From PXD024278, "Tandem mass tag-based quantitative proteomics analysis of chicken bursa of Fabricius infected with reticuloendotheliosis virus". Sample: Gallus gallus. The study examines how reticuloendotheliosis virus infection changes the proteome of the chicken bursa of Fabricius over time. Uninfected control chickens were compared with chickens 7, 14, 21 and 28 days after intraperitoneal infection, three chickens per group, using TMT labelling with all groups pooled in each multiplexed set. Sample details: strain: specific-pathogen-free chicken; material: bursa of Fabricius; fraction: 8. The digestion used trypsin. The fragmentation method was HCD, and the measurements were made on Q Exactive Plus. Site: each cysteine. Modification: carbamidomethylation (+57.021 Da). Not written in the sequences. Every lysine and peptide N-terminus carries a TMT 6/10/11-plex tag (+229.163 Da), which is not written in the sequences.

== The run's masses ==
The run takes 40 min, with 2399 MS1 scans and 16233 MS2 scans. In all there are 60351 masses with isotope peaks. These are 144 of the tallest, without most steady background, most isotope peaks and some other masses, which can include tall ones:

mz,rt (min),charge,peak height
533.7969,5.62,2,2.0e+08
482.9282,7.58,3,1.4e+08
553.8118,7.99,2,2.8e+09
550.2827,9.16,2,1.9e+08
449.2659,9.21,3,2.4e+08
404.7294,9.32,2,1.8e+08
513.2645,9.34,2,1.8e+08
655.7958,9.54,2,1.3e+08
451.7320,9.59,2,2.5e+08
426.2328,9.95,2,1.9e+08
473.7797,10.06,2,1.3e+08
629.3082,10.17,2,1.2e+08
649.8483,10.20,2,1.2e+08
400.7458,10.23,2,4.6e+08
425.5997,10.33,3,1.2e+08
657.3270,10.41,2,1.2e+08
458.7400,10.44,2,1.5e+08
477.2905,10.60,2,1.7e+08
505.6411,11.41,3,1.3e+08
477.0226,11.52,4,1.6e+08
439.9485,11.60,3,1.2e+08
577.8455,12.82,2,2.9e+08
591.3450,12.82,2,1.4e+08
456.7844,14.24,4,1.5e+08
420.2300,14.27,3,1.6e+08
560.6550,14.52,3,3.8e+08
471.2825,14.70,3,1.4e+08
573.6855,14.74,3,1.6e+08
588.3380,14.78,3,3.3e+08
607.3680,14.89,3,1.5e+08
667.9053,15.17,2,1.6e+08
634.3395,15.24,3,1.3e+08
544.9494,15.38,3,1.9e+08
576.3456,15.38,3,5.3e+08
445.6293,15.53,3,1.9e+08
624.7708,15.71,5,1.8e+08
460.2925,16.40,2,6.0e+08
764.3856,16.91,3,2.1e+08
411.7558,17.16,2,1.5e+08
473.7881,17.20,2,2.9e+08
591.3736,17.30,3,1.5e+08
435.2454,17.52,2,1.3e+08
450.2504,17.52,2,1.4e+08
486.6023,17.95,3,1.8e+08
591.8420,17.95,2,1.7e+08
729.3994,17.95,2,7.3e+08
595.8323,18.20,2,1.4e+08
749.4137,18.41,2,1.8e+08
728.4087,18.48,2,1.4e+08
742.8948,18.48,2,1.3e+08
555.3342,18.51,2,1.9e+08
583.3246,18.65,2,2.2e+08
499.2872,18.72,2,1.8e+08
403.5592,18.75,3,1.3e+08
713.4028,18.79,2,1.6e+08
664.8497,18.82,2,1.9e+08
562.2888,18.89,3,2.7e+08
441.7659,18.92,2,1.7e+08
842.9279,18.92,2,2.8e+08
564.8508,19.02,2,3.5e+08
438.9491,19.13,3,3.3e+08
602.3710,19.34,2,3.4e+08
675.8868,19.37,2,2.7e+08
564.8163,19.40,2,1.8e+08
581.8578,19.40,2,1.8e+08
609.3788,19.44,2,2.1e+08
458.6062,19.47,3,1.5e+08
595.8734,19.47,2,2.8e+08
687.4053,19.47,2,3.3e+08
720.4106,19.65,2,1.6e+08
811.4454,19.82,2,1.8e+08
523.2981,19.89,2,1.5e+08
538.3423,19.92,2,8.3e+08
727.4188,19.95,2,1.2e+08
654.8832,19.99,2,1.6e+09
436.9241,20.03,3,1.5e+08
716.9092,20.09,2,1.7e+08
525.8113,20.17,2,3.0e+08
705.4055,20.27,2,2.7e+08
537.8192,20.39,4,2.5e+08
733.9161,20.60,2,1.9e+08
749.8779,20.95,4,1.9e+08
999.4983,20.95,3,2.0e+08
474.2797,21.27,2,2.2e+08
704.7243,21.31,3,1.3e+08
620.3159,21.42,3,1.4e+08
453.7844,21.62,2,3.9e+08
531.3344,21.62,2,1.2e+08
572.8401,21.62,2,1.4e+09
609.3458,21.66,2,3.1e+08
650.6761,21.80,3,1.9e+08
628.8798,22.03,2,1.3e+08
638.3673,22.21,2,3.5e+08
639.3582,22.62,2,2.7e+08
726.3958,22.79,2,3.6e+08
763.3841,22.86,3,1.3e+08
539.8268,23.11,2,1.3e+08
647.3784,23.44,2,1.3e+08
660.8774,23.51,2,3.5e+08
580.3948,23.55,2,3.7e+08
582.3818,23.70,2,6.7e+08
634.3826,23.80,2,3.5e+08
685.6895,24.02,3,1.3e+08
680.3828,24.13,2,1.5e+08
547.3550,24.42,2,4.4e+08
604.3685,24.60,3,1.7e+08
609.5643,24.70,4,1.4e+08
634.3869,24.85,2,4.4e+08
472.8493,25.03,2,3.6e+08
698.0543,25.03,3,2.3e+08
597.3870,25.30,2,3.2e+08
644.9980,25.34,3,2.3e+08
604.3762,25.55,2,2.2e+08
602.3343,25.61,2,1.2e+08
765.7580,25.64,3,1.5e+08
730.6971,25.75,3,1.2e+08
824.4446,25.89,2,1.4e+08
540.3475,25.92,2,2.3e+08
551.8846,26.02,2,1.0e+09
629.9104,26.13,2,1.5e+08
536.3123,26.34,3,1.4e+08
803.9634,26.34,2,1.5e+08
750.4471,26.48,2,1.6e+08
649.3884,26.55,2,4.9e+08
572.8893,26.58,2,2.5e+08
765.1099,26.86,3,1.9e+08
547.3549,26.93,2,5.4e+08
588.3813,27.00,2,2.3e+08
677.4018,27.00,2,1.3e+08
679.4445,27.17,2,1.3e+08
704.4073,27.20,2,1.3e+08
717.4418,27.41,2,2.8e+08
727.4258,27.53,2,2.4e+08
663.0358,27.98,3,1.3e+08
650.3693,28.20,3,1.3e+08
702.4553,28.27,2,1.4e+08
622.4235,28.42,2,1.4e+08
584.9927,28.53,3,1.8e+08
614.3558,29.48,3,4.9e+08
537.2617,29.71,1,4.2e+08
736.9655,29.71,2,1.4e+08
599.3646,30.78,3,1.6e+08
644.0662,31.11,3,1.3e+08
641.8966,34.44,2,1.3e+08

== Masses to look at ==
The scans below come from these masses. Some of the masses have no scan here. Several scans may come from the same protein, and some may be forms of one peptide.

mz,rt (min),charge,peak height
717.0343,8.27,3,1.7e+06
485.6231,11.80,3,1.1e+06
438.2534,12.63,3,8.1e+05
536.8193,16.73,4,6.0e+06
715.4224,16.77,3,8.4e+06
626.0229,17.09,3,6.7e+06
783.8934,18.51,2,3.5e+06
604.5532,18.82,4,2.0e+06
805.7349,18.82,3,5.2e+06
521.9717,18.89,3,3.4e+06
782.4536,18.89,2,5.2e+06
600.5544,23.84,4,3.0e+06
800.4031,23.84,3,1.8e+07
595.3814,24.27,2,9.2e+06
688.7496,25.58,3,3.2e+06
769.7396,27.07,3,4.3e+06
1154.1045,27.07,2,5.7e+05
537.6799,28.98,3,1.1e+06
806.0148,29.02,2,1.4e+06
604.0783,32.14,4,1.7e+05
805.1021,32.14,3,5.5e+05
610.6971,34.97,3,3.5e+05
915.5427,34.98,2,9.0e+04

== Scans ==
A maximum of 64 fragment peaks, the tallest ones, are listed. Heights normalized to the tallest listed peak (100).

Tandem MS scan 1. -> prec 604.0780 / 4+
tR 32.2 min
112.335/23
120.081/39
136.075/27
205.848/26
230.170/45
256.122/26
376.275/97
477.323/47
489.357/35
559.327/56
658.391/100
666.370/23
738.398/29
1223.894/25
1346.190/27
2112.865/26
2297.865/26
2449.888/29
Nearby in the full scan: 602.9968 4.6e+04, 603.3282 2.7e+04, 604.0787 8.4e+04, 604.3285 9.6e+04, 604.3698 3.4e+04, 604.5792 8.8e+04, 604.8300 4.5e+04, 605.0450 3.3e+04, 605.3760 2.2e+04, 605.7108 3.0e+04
Sequences that fit:
- LSEVISEVTSNSLSTCTK	90%
From: Ankyrin repeat domain-containing protein 17 (ANKRD17, A0A8V0XJW5)
Peaks accounted for: 376.275 [y1+], 477.323 [y2+], 738.398 [y4+], 559.327 [b3+], 658.391 [b4+], 230.170 [tag ion]

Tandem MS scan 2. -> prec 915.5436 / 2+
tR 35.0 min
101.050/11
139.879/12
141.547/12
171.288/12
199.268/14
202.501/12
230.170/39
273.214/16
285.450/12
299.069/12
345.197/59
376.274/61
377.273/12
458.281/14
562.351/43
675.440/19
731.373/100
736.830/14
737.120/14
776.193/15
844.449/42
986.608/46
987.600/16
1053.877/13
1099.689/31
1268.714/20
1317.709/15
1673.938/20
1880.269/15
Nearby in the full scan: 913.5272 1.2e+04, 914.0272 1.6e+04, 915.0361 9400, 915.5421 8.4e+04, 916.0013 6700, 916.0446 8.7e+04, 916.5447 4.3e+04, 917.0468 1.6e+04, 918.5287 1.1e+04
Sequences that fit:
- DIGTDLPTLLWK	99%
From: tRNA-t(6)A37 methylthiotransferase (CDKAL1, E1BRH0)
Peaks accounted for: 376.274 [y1+], 562.351 [y2+], 675.440 [y3+], 986.608 [y6+], 1099.689 [y7+], 345.197 [b1+], 458.281 [b2+], 731.373 [b5+], 844.449 [b6+], 1268.714 [b10+], 230.170 [tag ion]

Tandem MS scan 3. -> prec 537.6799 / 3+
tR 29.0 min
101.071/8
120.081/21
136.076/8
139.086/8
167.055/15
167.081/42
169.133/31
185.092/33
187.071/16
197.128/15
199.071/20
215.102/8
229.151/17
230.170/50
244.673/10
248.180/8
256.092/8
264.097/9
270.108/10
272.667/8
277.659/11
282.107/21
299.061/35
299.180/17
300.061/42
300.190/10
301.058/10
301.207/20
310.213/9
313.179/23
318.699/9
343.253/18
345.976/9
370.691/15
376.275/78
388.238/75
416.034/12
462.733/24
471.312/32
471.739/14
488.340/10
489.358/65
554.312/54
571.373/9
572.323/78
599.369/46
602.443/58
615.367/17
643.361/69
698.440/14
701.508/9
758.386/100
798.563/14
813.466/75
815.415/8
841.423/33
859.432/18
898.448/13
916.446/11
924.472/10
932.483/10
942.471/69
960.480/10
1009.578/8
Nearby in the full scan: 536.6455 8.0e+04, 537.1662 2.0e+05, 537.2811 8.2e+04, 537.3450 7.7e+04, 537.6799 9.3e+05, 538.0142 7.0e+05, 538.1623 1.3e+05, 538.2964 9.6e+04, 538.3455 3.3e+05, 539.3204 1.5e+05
Sequences that fit:
- LQQVDPVLLK	99%
From: Ankyrin repeat domain-containing protein 17 (ANKRD17, A0A8V0XJW5)
Peaks accounted for: 376.275 [y1+], 489.358 [y2+], 602.443 [y3+], 701.508 [y4+], 798.563 [y5+], 343.253 [b1+], 471.312 [b2+], 599.369 [b3+], 698.440 [b4+], 813.466 [b5+], 1009.578 [b7+], 571.373 [a3+], 310.213 [int(PVL)], 101.071 [imm(Q)], 230.170 [tag ion]

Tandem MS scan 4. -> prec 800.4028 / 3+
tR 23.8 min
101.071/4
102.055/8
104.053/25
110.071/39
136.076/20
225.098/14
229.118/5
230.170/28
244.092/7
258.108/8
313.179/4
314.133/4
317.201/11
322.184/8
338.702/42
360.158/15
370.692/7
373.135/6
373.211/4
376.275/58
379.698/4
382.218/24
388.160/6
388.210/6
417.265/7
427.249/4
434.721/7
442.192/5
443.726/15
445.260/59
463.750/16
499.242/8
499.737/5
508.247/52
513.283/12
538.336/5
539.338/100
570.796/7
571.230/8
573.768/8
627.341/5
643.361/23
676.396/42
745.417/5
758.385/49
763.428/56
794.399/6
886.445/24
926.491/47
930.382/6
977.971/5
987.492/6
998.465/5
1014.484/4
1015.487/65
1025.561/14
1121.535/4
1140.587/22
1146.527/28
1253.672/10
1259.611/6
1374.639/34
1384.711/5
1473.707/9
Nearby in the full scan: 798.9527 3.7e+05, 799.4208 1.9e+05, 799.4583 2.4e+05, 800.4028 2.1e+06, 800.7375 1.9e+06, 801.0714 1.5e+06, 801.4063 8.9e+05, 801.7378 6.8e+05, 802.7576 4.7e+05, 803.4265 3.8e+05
Sequences that fit:
- SQPTDQEMLDVYSHYK	99%
From: Acyl-CoA-binding protein (DBI, Q9PRL8)
Peaks accounted for: 376.275 [y1+], 539.338 [y2+], 676.396 [y3+], 338.702 [y3++], 763.428 [y4+], 382.218 [y4++], 926.491 [y5+], 463.750 [y5++], 1025.561 [y6+], 513.283 [y6++], 1140.587 [y7+], 570.796 [y7++], 1253.672 [y8+], 627.341 [y8++], 1384.711 [y9+], 977.971 [y14++], 317.201 [b1+], 445.260 [b2+], 643.361 [b4+], 758.385 [b5+], 886.445 [b6+], 1015.487 [b7+], 1146.527 [b8+], 1259.611 [b9+], 1374.639 [b10+], 1473.707 [b11+], 745.417 [y4-H2O+], 373.211 [y4-H2O++], 427.249 [b2-H2O+], 998.465 [b7-NH3+], 417.265 [a2+], 987.492 [a7+], 794.399 [p-H2O+++], 225.098 [int(SH)], 229.118 [int(LD)], 244.092 [int(DQ)], 258.108 [int(QE)], 314.133 [int(PTD)], 360.158 [int(MLD)], 373.135 [int(DQE)], 388.160 [int(YSH)], 442.192 [int(QPTD)], 571.230 [int(PTDQE)], 101.071 [imm(Q)], 102.055 [imm(E)], 104.053 [imm(M)], 110.071 [imm(H)], 136.076 [imm(Y)], 230.170 [tag ion]

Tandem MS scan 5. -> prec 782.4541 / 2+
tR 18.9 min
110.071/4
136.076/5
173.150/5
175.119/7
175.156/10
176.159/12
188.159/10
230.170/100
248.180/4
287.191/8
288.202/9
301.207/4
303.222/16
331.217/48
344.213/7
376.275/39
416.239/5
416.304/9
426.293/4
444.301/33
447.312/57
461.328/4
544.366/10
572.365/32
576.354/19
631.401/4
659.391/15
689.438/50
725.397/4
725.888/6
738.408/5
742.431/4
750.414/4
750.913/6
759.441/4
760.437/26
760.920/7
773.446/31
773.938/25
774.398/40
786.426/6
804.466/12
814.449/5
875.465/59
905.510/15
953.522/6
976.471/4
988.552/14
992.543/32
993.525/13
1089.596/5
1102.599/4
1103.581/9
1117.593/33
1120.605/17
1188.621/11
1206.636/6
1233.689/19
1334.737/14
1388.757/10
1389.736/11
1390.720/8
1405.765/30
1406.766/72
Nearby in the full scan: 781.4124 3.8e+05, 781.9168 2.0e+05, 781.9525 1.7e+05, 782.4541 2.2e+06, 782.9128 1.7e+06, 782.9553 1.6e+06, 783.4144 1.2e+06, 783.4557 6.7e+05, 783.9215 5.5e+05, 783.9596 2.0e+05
Sequences that fit:
- TLQSTDLEAK	99%
From: ATPase family AAA domain containing 2B (ATAD2B, A0A1D5PXZ4)
Peaks accounted for: 376.275 [y1+], 447.312 [y2+], 576.354 [y3+], 689.438 [y4+], 804.466 [y5+], 905.510 [y6+], 992.543 [y7+], 1120.605 [y8+], 1233.689 [y9+], 331.217 [b1+], 444.301 [b2+], 572.365 [b3+], 659.391 [b4+], 760.437 [b5+], 875.465 [b6+], 988.552 [b7+], 1117.593 [b8+], 1188.621 [b9+], 1102.599 [y8-H2O+], 1103.581 [y8-NH3+], 426.293 [b2-H2O+], 742.431 [b5-H2O+], 303.222 [a1+], 416.304 [a2+], 544.366 [a3+], 631.401 [a4+], 1089.596 [a8+], 773.446 [p-H2O++], 773.938 [p-NH3++], 230.170 [tag ion]

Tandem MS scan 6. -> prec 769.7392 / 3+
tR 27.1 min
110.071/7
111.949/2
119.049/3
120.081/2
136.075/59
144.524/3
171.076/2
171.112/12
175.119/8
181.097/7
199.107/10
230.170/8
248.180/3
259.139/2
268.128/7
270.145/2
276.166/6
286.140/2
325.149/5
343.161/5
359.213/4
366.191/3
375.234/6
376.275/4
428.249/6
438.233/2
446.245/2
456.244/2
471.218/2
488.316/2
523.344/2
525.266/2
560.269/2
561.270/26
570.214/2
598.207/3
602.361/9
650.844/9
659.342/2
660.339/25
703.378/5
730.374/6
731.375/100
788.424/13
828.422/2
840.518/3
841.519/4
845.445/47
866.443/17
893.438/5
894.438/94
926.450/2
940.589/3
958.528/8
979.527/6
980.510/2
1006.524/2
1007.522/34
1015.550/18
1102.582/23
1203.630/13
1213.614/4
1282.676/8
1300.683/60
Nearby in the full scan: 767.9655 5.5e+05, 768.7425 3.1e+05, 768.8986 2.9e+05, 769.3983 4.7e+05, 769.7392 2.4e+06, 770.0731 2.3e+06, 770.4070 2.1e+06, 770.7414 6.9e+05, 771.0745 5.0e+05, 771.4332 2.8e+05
Sequences that fit:
- ESDVAYIPTSGLGGENLVTR	99%
From: HBS1-like protein (HBS1L, A0A8V0XPY1)
Peaks accounted for: 175.119 [y1+], 276.166 [y2+], 375.234 [y3+], 488.316 [y4+], 602.361 [y5+], 788.424 [y7+], 845.445 [y8+], 958.528 [y9+], 1015.550 [y10+], 1102.582 [y11+], 1203.630 [y12+], 1300.683 [y13+], 650.844 [y13++], 359.213 [b1+], 446.245 [b2+], 561.270 [b3+], 660.339 [b4+], 731.375 [b5+], 894.438 [b6+], 1007.522 [b7+], 259.139 [y2-NH3+], 828.422 [y8-NH3+], 1282.676 [y13-H2O+], 703.378 [a5+], 866.443 [a6+], 979.527 [a7+], 171.112 [int(VA)], 181.097 [int(PT-H2O)], 199.107 [int(PT)], 286.140 [int(DVA)], 343.161 [int(PTSG)], 428.249 [int(NLVT)], 456.244 [int(ENLV)], 136.075 [imm(Y)], 230.170 [tag ion]

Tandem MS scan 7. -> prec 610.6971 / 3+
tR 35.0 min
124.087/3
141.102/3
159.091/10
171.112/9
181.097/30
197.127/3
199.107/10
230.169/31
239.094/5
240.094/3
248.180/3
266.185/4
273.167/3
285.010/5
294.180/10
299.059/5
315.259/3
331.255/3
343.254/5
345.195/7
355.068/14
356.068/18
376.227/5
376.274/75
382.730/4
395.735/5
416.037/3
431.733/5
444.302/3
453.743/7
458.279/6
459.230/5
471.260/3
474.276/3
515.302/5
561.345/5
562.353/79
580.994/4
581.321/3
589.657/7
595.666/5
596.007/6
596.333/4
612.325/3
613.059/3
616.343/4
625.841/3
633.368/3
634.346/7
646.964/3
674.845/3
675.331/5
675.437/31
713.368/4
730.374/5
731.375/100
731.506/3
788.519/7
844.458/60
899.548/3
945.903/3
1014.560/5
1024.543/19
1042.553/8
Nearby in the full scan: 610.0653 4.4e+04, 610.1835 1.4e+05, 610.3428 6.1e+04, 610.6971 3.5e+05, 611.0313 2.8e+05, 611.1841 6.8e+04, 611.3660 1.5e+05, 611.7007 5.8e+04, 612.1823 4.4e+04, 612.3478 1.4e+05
Same neutral mass as scan 2, in a different charge state and at about the same time. The peaks in common include scan 2's b1+, b2+, b5+, b6+, y1+, y2+ and y3+.
Sequences that fit:
- DIGTDLPTLLWK	99%
From: tRNA-t(6)A37 methylthiotransferase (CDKAL1, E1BRH0)
Peaks accounted for: 376.274 [y1+], 562.353 [y2+], 675.437 [y3+], 788.519 [y4+], 345.195 [b1+], 458.279 [b2+], 515.302 [b3+], 616.343 [b4+], 731.375 [b5+], 844.458 [b6+], 1042.553 [b8+], 273.167 [y2-NH3++], 713.368 [b5-H2O+], 1024.543 [b8-H2O+], 1014.560 [a8+], 171.112 [int(IG)], 181.097 [int(PT-H2O)], 199.107 [int(PT)], 159.091 [imm(W)], 230.169 [tag ion]

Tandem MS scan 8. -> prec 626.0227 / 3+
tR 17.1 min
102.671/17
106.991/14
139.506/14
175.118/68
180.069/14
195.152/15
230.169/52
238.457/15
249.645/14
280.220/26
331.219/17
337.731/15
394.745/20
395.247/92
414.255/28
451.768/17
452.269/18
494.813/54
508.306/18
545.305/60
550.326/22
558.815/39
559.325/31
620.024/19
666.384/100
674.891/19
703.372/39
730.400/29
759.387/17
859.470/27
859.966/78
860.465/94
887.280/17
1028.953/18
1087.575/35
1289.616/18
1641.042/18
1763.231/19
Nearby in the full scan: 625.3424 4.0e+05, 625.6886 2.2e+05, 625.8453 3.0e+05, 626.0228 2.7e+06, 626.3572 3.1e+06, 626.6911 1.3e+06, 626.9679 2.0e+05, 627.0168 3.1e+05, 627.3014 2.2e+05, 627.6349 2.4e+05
Sequences that fit:
- KSDNLTVDQLER	99%
From: ATPase family AAA domain containing 2B (ATAD2B, A0A1D5PXZ4)
Peaks accounted for: 175.118 [y1+], 545.305 [y4+], 759.387 [y6+], 1087.575 [y9+], 1289.616 [y11+], 337.731 [b2++], 395.247 [b3++], 452.269 [b4++], 559.325 [b6++], 666.384 [b8++], 730.400 [b9++], 550.326 [b6-H2O++], 620.024 [p-H2O+++], 230.169 [tag ion]

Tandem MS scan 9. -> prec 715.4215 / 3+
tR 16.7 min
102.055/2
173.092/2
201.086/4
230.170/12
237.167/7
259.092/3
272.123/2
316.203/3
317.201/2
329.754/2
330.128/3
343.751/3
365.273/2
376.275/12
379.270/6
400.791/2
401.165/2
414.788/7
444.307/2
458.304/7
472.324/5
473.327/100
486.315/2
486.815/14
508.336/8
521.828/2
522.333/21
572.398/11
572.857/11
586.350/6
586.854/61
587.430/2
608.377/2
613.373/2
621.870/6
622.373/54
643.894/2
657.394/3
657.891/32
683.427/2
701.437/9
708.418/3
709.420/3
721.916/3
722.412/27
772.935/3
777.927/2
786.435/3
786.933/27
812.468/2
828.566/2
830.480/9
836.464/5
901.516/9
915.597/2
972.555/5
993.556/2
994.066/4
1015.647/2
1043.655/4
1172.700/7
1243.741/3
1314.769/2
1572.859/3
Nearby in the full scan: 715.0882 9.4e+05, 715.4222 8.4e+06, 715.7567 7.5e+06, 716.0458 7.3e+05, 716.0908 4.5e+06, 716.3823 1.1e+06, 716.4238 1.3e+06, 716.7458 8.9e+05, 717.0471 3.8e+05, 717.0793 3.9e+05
Sequences that fit:
- KVAASGAEAAEEVPK	99%
From: High mobility group nucleosome binding domain 1 (HMGN1, A0A8V0YDY2)
Peaks accounted for: 376.275 [y1+], 473.327 [y2+], 237.167 [y2++], 572.398 [y3+], 701.437 [y4+], 830.480 [y5+], 901.516 [y6+], 972.555 [y7+], 587.430 [b1+], 343.751 [b2++], 379.270 [b3++], 828.566 [b4+], 414.788 [b4++], 915.597 [b5+], 458.304 [b5++], 486.815 [b6++], 1043.655 [b7+], 522.333 [b7++], 1172.700 [b8+], 586.854 [b8++], 1243.741 [b9+], 622.373 [b9++], 1314.769 [b10+], 657.891 [b10++], 722.412 [b11++], 1572.859 [b12+], 786.933 [b12++], 836.464 [b13++], 683.427 [y4-H2O+], 812.468 [y5-H2O+], 613.373 [b9-H2O++], 777.927 [b12-H2O++], 709.420 [p-H2O+++], 173.092 [int(AE-CO)], 201.086 [int(AE)], 259.092 [int(EE)], 272.123 [int(AEA)], 330.128 [int(AEE)], 401.165 [int(EAAE)], 102.055 [imm(E)], 230.170 [tag ion]

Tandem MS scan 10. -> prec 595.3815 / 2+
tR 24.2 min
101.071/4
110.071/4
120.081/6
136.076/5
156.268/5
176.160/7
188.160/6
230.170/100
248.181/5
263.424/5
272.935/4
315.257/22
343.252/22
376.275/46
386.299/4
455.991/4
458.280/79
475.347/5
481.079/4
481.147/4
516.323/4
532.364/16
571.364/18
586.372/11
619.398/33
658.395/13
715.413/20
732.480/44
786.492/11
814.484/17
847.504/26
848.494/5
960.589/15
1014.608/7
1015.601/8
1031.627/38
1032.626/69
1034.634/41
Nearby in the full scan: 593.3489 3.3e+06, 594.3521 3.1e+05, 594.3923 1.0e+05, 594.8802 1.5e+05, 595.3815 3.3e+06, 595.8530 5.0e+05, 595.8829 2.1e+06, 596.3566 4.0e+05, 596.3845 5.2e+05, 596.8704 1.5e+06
Sequences that fit:
- LDLSGVK	99%
From: Canopy FGF signaling regulator 2 (CNPY2, A0A8V1A106)
Peaks accounted for: 376.275 [y1+], 475.347 [y2+], 532.364 [y3+], 619.398 [y4+], 732.480 [y5+], 847.504 [y6+], 343.252 [b1+], 458.280 [b2+], 571.364 [b3+], 658.395 [b4+], 715.413 [b5+], 814.484 [b6+], 315.257 [a1+], 786.492 [a6+], 586.372 [p-H2O++], 230.170 [tag ion]

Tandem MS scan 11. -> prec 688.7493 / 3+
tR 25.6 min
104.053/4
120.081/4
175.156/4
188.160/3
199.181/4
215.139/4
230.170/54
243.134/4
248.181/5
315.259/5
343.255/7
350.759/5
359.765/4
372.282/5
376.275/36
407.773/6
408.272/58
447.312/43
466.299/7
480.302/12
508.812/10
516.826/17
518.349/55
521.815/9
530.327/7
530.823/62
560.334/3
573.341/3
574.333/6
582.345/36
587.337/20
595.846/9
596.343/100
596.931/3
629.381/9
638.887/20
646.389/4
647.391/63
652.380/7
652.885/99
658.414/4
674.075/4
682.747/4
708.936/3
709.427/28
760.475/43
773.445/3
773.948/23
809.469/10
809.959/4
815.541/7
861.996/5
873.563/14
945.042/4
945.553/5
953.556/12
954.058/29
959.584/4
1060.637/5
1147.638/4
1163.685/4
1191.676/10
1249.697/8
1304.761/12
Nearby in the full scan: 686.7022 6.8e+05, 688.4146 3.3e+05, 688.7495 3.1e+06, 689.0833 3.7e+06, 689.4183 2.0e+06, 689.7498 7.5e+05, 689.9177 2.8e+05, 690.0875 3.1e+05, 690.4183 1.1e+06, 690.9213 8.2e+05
Sequences that fit:
- LKDGSTMLIEAAK	99%
From: Ankyrin repeat domain-containing protein 17 (ANKRD17, A0A8V0XJW5)
Peaks accounted for: 376.275 [y1+], 447.312 [y2+], 518.349 [y3+], 647.391 [y4+], 760.475 [y5+], 873.563 [y6+], 1249.697 [y10+], 343.255 [b1+], 350.759 [b2++], 815.541 [b3+], 408.272 [b3++], 959.584 [b5+], 480.302 [b5++], 1060.637 [b6+], 530.823 [b6++], 1191.676 [b7+], 596.343 [b7++], 1304.761 [b8+], 652.885 [b8++], 709.427 [b9++], 773.948 [b10++], 809.469 [b11++], 629.381 [y4-H2O+], 521.815 [b6-H2O++], 587.337 [b7-H2O++], 315.259 [a1+], 1163.685 [a7+], 682.747 [p-H2O+++], 215.139 [int(IE-CO)], 243.134 [int(IE)], 104.053 [imm(M)], 230.170 [tag ion]

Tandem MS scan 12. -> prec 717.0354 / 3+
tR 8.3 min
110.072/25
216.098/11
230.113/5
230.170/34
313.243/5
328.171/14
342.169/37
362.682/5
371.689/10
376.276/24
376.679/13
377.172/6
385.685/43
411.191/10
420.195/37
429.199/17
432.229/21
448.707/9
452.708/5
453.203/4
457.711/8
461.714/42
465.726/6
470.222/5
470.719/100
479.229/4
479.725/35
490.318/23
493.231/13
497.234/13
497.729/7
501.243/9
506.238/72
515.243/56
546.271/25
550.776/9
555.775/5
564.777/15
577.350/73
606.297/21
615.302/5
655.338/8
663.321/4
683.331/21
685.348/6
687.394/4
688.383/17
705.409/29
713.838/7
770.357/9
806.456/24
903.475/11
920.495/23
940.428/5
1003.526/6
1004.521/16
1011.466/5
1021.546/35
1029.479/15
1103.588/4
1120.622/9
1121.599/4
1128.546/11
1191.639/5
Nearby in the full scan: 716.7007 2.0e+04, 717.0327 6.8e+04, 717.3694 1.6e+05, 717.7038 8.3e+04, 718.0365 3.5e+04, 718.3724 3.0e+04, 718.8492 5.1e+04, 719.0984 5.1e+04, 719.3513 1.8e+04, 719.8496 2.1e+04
Sequences that fit:
- SDNHSSTAVTNTQSNK	99%
From: Ankyrin repeat domain-containing protein 17 (ANKRD17, A0A8V0XJW5)
Peaks accounted for: 376.276 [y1+], 490.318 [y2+], 577.350 [y3+], 705.409 [y4+], 806.456 [y5+], 920.495 [y6+], 1021.546 [y7+], 1120.622 [y8+], 432.229 [b2+], 546.271 [b3+], 683.331 [b4+], 342.169 [b4++], 770.357 [b5+], 385.685 [b5++], 429.199 [b6++], 479.725 [b7++], 1029.479 [b8+], 515.243 [b8++], 1128.546 [b9+], 564.777 [b9++], 615.302 [b10++], 687.394 [y4-H2O+], 688.383 [y4-NH3+], 903.475 [y6-NH3+], 1004.521 [y7-NH3+], 1103.588 [y8-NH3+], 376.679 [b5-H2O++], 377.172 [b5-NH3++], 420.195 [b6-H2O++], 940.428 [b7-H2O+], 470.719 [b7-H2O++], 1011.466 [b8-H2O+], 506.238 [b8-H2O++], 555.775 [b9-H2O++], 606.297 [b10-H2O++], 663.321 [b11-H2O++], 713.838 [b12-H2O++], 655.338 [a4+], 216.098 [int(TN)], 230.113 [int(TQ)], 110.072 [imm(H)], 230.170 [tag ion]

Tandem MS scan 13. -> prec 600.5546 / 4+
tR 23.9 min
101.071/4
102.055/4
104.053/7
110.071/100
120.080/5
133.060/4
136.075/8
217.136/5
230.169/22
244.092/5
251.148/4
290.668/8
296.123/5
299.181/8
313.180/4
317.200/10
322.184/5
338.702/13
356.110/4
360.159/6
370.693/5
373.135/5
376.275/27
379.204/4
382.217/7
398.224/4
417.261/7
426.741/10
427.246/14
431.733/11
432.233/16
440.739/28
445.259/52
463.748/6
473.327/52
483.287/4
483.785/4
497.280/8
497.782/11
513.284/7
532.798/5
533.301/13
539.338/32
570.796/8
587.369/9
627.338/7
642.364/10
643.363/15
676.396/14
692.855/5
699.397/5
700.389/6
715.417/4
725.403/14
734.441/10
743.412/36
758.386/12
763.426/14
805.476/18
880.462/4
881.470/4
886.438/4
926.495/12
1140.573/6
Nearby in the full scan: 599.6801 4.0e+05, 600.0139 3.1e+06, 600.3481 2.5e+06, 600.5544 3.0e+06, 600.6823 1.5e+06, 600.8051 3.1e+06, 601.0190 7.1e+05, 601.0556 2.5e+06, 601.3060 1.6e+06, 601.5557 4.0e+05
The same neutral mass as scan 4, at another charge and at about the same time. Recurring here: that scan's y3++, y4+, y4++, y5+, y5++, y6++, y7++ and y8++.
Sequences that fit:
- SQPTDQEMLDVYSHYK	99%
From: Acyl-CoA-binding protein (DBI, Q9PRL8)
Peaks accounted for: 376.275 [y1+], 539.338 [y2+], 676.396 [y3+], 338.702 [y3++], 763.426 [y4+], 382.217 [y4++], 926.495 [y5+], 463.748 [y5++], 513.284 [y6++], 570.796 [y7++], 627.338 [y8++], 692.855 [y9++], 317.200 [b1+], 445.259 [b2+], 643.363 [b4+], 758.386 [b5+], 886.438 [b6+], 427.246 [b2-H2O+], 417.261 [a2+], 244.092 [int(DQ)], 360.159 [int(MLD)], 373.135 [int(DQE)], 101.071 [imm(Q)], 102.055 [imm(E)], 104.053 [imm(M)], 110.071 [imm(H)], 136.075 [imm(Y)], 230.169 [tag ion]
Apparently also in the isolation window: DSPITHIAFNPK, charge 3, m/z 600.01; its peaks: 473.327 [y2+], 587.369 [y3+], 642.364 [b4+], 734.441 [y4+], 743.412 [b5+], 805.476 [y5+]

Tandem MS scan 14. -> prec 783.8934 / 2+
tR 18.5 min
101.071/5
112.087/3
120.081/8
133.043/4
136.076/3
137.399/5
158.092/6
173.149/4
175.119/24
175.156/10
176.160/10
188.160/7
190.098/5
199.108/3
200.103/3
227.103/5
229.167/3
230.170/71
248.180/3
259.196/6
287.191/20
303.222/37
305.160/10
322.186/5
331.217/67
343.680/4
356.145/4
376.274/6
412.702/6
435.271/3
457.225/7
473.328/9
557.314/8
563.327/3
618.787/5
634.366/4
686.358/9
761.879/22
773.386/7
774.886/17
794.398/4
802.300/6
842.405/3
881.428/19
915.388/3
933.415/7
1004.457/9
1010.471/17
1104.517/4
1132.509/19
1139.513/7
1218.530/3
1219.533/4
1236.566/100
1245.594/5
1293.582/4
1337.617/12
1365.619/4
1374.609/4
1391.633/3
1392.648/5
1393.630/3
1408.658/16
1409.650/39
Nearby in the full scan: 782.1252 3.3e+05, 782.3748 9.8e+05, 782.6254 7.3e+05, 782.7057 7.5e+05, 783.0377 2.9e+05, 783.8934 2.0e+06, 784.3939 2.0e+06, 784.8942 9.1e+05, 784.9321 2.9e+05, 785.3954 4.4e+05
Sequences that fit:
- TPEESCAQIFR	99%
From: ATPase family AAA domain containing 2B (ATAD2B, A0A1D5PXZ4)
Peaks accounted for: 175.119 [y1+], 322.186 [y2+], 435.271 [y3+], 563.327 [y4+], 634.366 [y5+], 794.398 [y6+], 881.428 [y7+], 1010.471 [y8+], 1139.513 [y9+], 1236.566 [y10+], 618.787 [y10++], 331.217 [b1+], 557.314 [b3+], 686.358 [b4+], 773.386 [b5+], 933.415 [b6+], 1004.457 [b7+], 1132.509 [b8+], 1245.594 [b9+], 158.092 [y1-NH3+], 305.160 [y2-NH3+], 1219.533 [y10-NH3+], 303.222 [a1+], 1104.517 [a8+], 774.886 [p-H2O++], 199.108 [int(PE-CO)], 200.103 [int(AQ)], 227.103 [int(PE)], 356.145 [int(PEE)], 101.071 [imm(Q)], 112.087 [imm(R-NH3)], 120.081 [imm(F)], 133.043 [imm(C(cam))], 230.170 [tag ion]

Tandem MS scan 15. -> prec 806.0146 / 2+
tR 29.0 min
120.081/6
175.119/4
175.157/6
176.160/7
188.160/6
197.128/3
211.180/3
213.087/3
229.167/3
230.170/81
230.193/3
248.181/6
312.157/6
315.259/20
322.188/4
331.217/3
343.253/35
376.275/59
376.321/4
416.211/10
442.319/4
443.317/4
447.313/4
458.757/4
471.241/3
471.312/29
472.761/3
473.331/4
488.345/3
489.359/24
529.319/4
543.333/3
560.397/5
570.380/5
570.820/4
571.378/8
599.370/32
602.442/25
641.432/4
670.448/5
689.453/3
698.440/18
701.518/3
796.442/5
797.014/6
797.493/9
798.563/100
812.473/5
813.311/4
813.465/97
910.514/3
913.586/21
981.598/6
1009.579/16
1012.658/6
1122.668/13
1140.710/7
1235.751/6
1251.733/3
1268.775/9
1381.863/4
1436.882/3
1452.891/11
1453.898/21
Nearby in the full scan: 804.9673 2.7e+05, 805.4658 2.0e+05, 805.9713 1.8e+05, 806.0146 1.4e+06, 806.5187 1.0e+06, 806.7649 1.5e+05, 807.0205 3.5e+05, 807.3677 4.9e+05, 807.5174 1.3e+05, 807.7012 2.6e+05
The same neutral mass as scan 3, in a different charge state and at about the same time. Shared peaks include that scan's b3+, b4+, b5+, b7+, y1+, y2+, y3+ and y5+.
Sequences that fit:
- LQQVDPVLLK	99%
From: Ankyrin repeat domain-containing protein 17 (ANKRD17, A0A8V0XJW5)
Peaks accounted for: 376.275 [y1+], 489.359 [y2+], 602.442 [y3+], 798.563 [y5+], 913.586 [y6+], 1012.658 [y7+], 1140.710 [y8+], 1268.775 [y9+], 343.253 [b1+], 471.312 [b2+], 599.370 [b3+], 698.440 [b4+], 813.465 [b5+], 910.514 [b6+], 1009.579 [b7+], 1122.668 [b8+], 1235.751 [b9+], 796.442 [b5-NH3+], 315.259 [a1+], 443.317 [a2+], 571.378 [a3+], 670.448 [a4+], 797.014 [p-H2O++], 797.493 [p-NH3++], 197.128 [int(PV)], 213.087 [int(DP)], 230.170 [tag ion]

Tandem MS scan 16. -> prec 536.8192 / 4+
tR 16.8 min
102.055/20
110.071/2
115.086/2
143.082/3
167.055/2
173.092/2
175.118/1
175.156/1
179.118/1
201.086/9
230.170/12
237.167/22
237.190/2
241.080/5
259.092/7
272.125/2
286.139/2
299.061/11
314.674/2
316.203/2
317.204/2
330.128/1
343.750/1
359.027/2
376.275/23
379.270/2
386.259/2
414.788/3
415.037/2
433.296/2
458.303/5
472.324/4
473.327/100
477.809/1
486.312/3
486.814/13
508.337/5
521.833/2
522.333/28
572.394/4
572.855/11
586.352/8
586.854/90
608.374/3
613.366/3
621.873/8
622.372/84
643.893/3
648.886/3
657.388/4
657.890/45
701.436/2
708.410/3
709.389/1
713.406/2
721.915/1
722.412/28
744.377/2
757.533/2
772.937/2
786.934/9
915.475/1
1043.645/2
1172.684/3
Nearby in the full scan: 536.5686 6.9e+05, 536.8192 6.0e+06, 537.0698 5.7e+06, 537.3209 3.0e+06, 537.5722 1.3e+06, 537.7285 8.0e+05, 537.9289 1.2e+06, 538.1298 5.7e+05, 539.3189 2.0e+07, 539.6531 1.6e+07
Same neutral mass as scan 9, in a different charge state and at about the same time. Shared peaks include that scan's b10++, b11++, b12++, y1+, y2+, y2++, y3+ and y4+.
Sequences that fit:
- KVAASGAEAAEEVPK	99%
From: High mobility group nucleosome binding domain 1 (HMGN1, A0A8V0YDY2)
Peaks accounted for: 376.275 [y1+], 473.327 [y2+], 237.167 [y2++], 572.394 [y3+], 701.436 [y4+], 343.750 [b2++], 757.533 [b3+], 379.270 [b3++], 414.788 [b4++], 458.303 [b5++], 486.814 [b6++], 522.333 [b7++], 586.854 [b8++], 622.372 [b9++], 657.890 [b10++], 722.412 [b11++], 786.934 [b12++], 477.809 [b6-H2O++], 613.366 [b9-H2O++], 648.886 [b10-H2O++], 713.406 [b11-H2O++], 115.086 [int(AA-CO)], 143.082 [int(AA)], 173.092 [int(AE-CO)], 201.086 [int(AE)], 241.080 [int(EE-H2O)], 259.092 [int(EE)], 272.125 [int(AEA)], 330.128 [int(AEE)], 102.055 [imm(E)], 230.170 [tag ion]

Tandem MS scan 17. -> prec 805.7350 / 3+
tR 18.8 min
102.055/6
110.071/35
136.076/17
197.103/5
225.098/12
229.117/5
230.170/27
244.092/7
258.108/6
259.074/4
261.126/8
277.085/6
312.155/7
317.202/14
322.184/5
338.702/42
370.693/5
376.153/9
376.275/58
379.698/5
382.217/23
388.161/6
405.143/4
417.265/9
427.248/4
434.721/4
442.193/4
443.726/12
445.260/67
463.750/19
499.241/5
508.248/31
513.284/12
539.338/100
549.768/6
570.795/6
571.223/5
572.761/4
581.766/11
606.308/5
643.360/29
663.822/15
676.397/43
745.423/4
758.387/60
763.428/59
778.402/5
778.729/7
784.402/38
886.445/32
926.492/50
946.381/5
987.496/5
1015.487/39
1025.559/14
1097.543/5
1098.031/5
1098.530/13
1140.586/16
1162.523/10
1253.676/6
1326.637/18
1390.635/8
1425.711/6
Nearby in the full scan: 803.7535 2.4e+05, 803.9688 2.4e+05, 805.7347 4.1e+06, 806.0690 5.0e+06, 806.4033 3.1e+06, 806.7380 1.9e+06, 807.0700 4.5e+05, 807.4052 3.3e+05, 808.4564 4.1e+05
Compared with scan 13, this peptide measures about 15.99 Da heavier. The peaks in common include scan 13's y3+, y3++, y4+, y4++, y5+, y5++, y6++ and y7++.
Sequences that fit:
- SQPTDQEM(ox)LDVYSHYK	99%
From: Acyl-CoA-binding protein (DBI, Q9PRL8)
Peaks accounted for: 376.275 [y1+], 539.338 [y2+], 676.397 [y3+], 338.702 [y3++], 763.428 [y4+], 382.217 [y4++], 926.492 [y5+], 463.750 [y5++], 1025.559 [y6+], 513.284 [y6++], 1140.586 [y7+], 570.795 [y7++], 1253.676 [y8+], 317.202 [b1+], 445.260 [b2+], 643.360 [b4+], 758.387 [b5+], 886.445 [b6+], 1015.487 [b7+], 1162.523 [b8+], 1390.635 [b10+], 745.423 [y4-H2O+], 427.248 [b2-H2O+], 1098.530 [b8-CH4SO+], 1326.637 [b10-CH4SO+], 1425.711 [b11-CH4SO+], 417.265 [a2+], 987.496 [a7+], 784.402 [p-CH4SO+++], 197.103 [int(SH-CO)], 225.098 [int(SH)], 229.117 [int(LD)], 244.092 [int(DQ)], 258.108 [int(QE)], 259.074 [int(EM(ox)-H2O)], 261.126 [int(M(ox)L)], 277.085 [int(EM(ox))], 376.153 [int(M(ox)LD)], 388.161 [int(YSH)], 405.143 [int(QEM(ox))], 442.193 [int(QPTD)], 102.055 [imm(E)], 110.071 [imm(H)], 136.076 [imm(Y)], 230.170 [tag ion]

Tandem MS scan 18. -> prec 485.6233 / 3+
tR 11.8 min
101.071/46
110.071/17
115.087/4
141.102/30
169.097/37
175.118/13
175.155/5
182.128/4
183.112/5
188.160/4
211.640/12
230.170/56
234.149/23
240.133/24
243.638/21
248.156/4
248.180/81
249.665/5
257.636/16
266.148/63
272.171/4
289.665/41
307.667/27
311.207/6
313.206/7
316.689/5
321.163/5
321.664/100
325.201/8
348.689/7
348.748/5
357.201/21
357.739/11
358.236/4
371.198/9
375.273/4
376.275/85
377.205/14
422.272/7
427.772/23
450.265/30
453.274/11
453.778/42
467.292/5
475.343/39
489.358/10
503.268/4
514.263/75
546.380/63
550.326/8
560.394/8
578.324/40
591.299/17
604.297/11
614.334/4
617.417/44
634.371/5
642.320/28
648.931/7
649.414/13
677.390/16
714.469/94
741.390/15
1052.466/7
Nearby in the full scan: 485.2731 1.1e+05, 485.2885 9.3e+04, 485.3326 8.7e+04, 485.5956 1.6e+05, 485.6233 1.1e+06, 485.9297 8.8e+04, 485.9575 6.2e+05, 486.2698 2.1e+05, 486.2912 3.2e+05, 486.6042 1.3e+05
Sequences that fit:
- M(ox)HQVPAAVK	99%
From: tRNA-t(6)A37 methylthiotransferase (CDKAL1, E1BRH0)
Peaks accounted for: 376.275 [y1+], 475.343 [y2+], 546.380 [y3+], 617.417 [y4+], 714.469 [y5+], 357.739 [y5++], 377.205 [b1+], 514.263 [b2+], 257.636 [b2++], 642.320 [b3+], 321.664 [b3++], 741.390 [b4+], 371.198 [b4++], 450.265 [b2-CH4SO+], 578.324 [b3-CH4SO+], 677.390 [b4-CH4SO+], 141.102 [int(PA-CO)], 169.097 [int(PA)], 240.133 [int(PAA)], 101.071 [imm(Q)], 110.071 [imm(H)], 230.170 [tag ion]

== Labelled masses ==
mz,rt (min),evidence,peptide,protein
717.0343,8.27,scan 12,SDNHSSTAVTNTQSNK,ANKRD17
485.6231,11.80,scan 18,M(ox)HQVPAAVK,CDKAL1
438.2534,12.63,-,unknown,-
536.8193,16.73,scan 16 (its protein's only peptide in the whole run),KVAASGAEAAEEVPK,HMGN1 (rests on one peptide)
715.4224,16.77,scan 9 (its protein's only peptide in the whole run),KVAASGAEAAEEVPK,HMGN1 (rests on one peptide)
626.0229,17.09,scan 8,KSDNLTVDQLER,ATAD2B
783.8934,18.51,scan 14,TPEESCAQIFR,ATAD2B
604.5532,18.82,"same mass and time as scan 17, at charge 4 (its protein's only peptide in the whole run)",SQPTDQEM(ox)LDVYSHYK,DBI (rests on one peptide)
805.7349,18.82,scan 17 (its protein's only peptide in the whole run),SQPTDQEM(ox)LDVYSHYK,DBI (rests on one peptide)
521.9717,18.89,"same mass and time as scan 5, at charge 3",TLQSTDLEAK,ATAD2B
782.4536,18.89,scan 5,TLQSTDLEAK,ATAD2B
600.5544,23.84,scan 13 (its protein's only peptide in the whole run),SQPTDQEMLDVYSHYK,DBI (rests on one peptide)
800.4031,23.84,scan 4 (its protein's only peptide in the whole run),SQPTDQEMLDVYSHYK,DBI (rests on one peptide)
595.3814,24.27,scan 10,LDLSGVK,CNPY2
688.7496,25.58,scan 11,LKDGSTMLIEAAK,ANKRD17
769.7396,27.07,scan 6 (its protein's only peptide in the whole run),ESDVAYIPTSGLGGENLVTR,HBS1L (rests on one peptide)
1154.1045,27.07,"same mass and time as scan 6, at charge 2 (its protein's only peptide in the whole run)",ESDVAYIPTSGLGGENLVTR,HBS1L (rests on one peptide)
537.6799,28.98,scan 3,LQQVDPVLLK,ANKRD17
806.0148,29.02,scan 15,LQQVDPVLLK,ANKRD17
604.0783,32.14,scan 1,LSEVISEVTSNSLSTCTK,ANKRD17
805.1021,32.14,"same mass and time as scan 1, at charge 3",LSEVISEVTSNSLSTCTK,ANKRD17
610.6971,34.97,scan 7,DIGTDLPTLLWK,CDKAL1
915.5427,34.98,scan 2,DIGTDLPTLLWK,CDKAL1

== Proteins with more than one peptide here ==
- Scans 1, 3, 11, 12 and 15: 4 peptides of Ankyrin repeat domain-containing protein 17 (ANKRD17, A0A8V0XJW5). These scans cover residues 680-692, 916-925, 1622-1637 and 1662-1679 of its 2594 residues.
- Scans 2, 7 and 18: 2 peptides of tRNA-t(6)A37 methylthiotransferase (CDKAL1, E1BRH0). These scans cover residues 264-275 and 403-411 of its 582 residues.
- Scans 5, 8 and 14: 3 peptides of ATPase family AAA domain containing 2B (ATAD2B, A0A1D5PXZ4). These scans cover residues 790-800, 1325-1334 and 1393-1404 of its 1440 residues.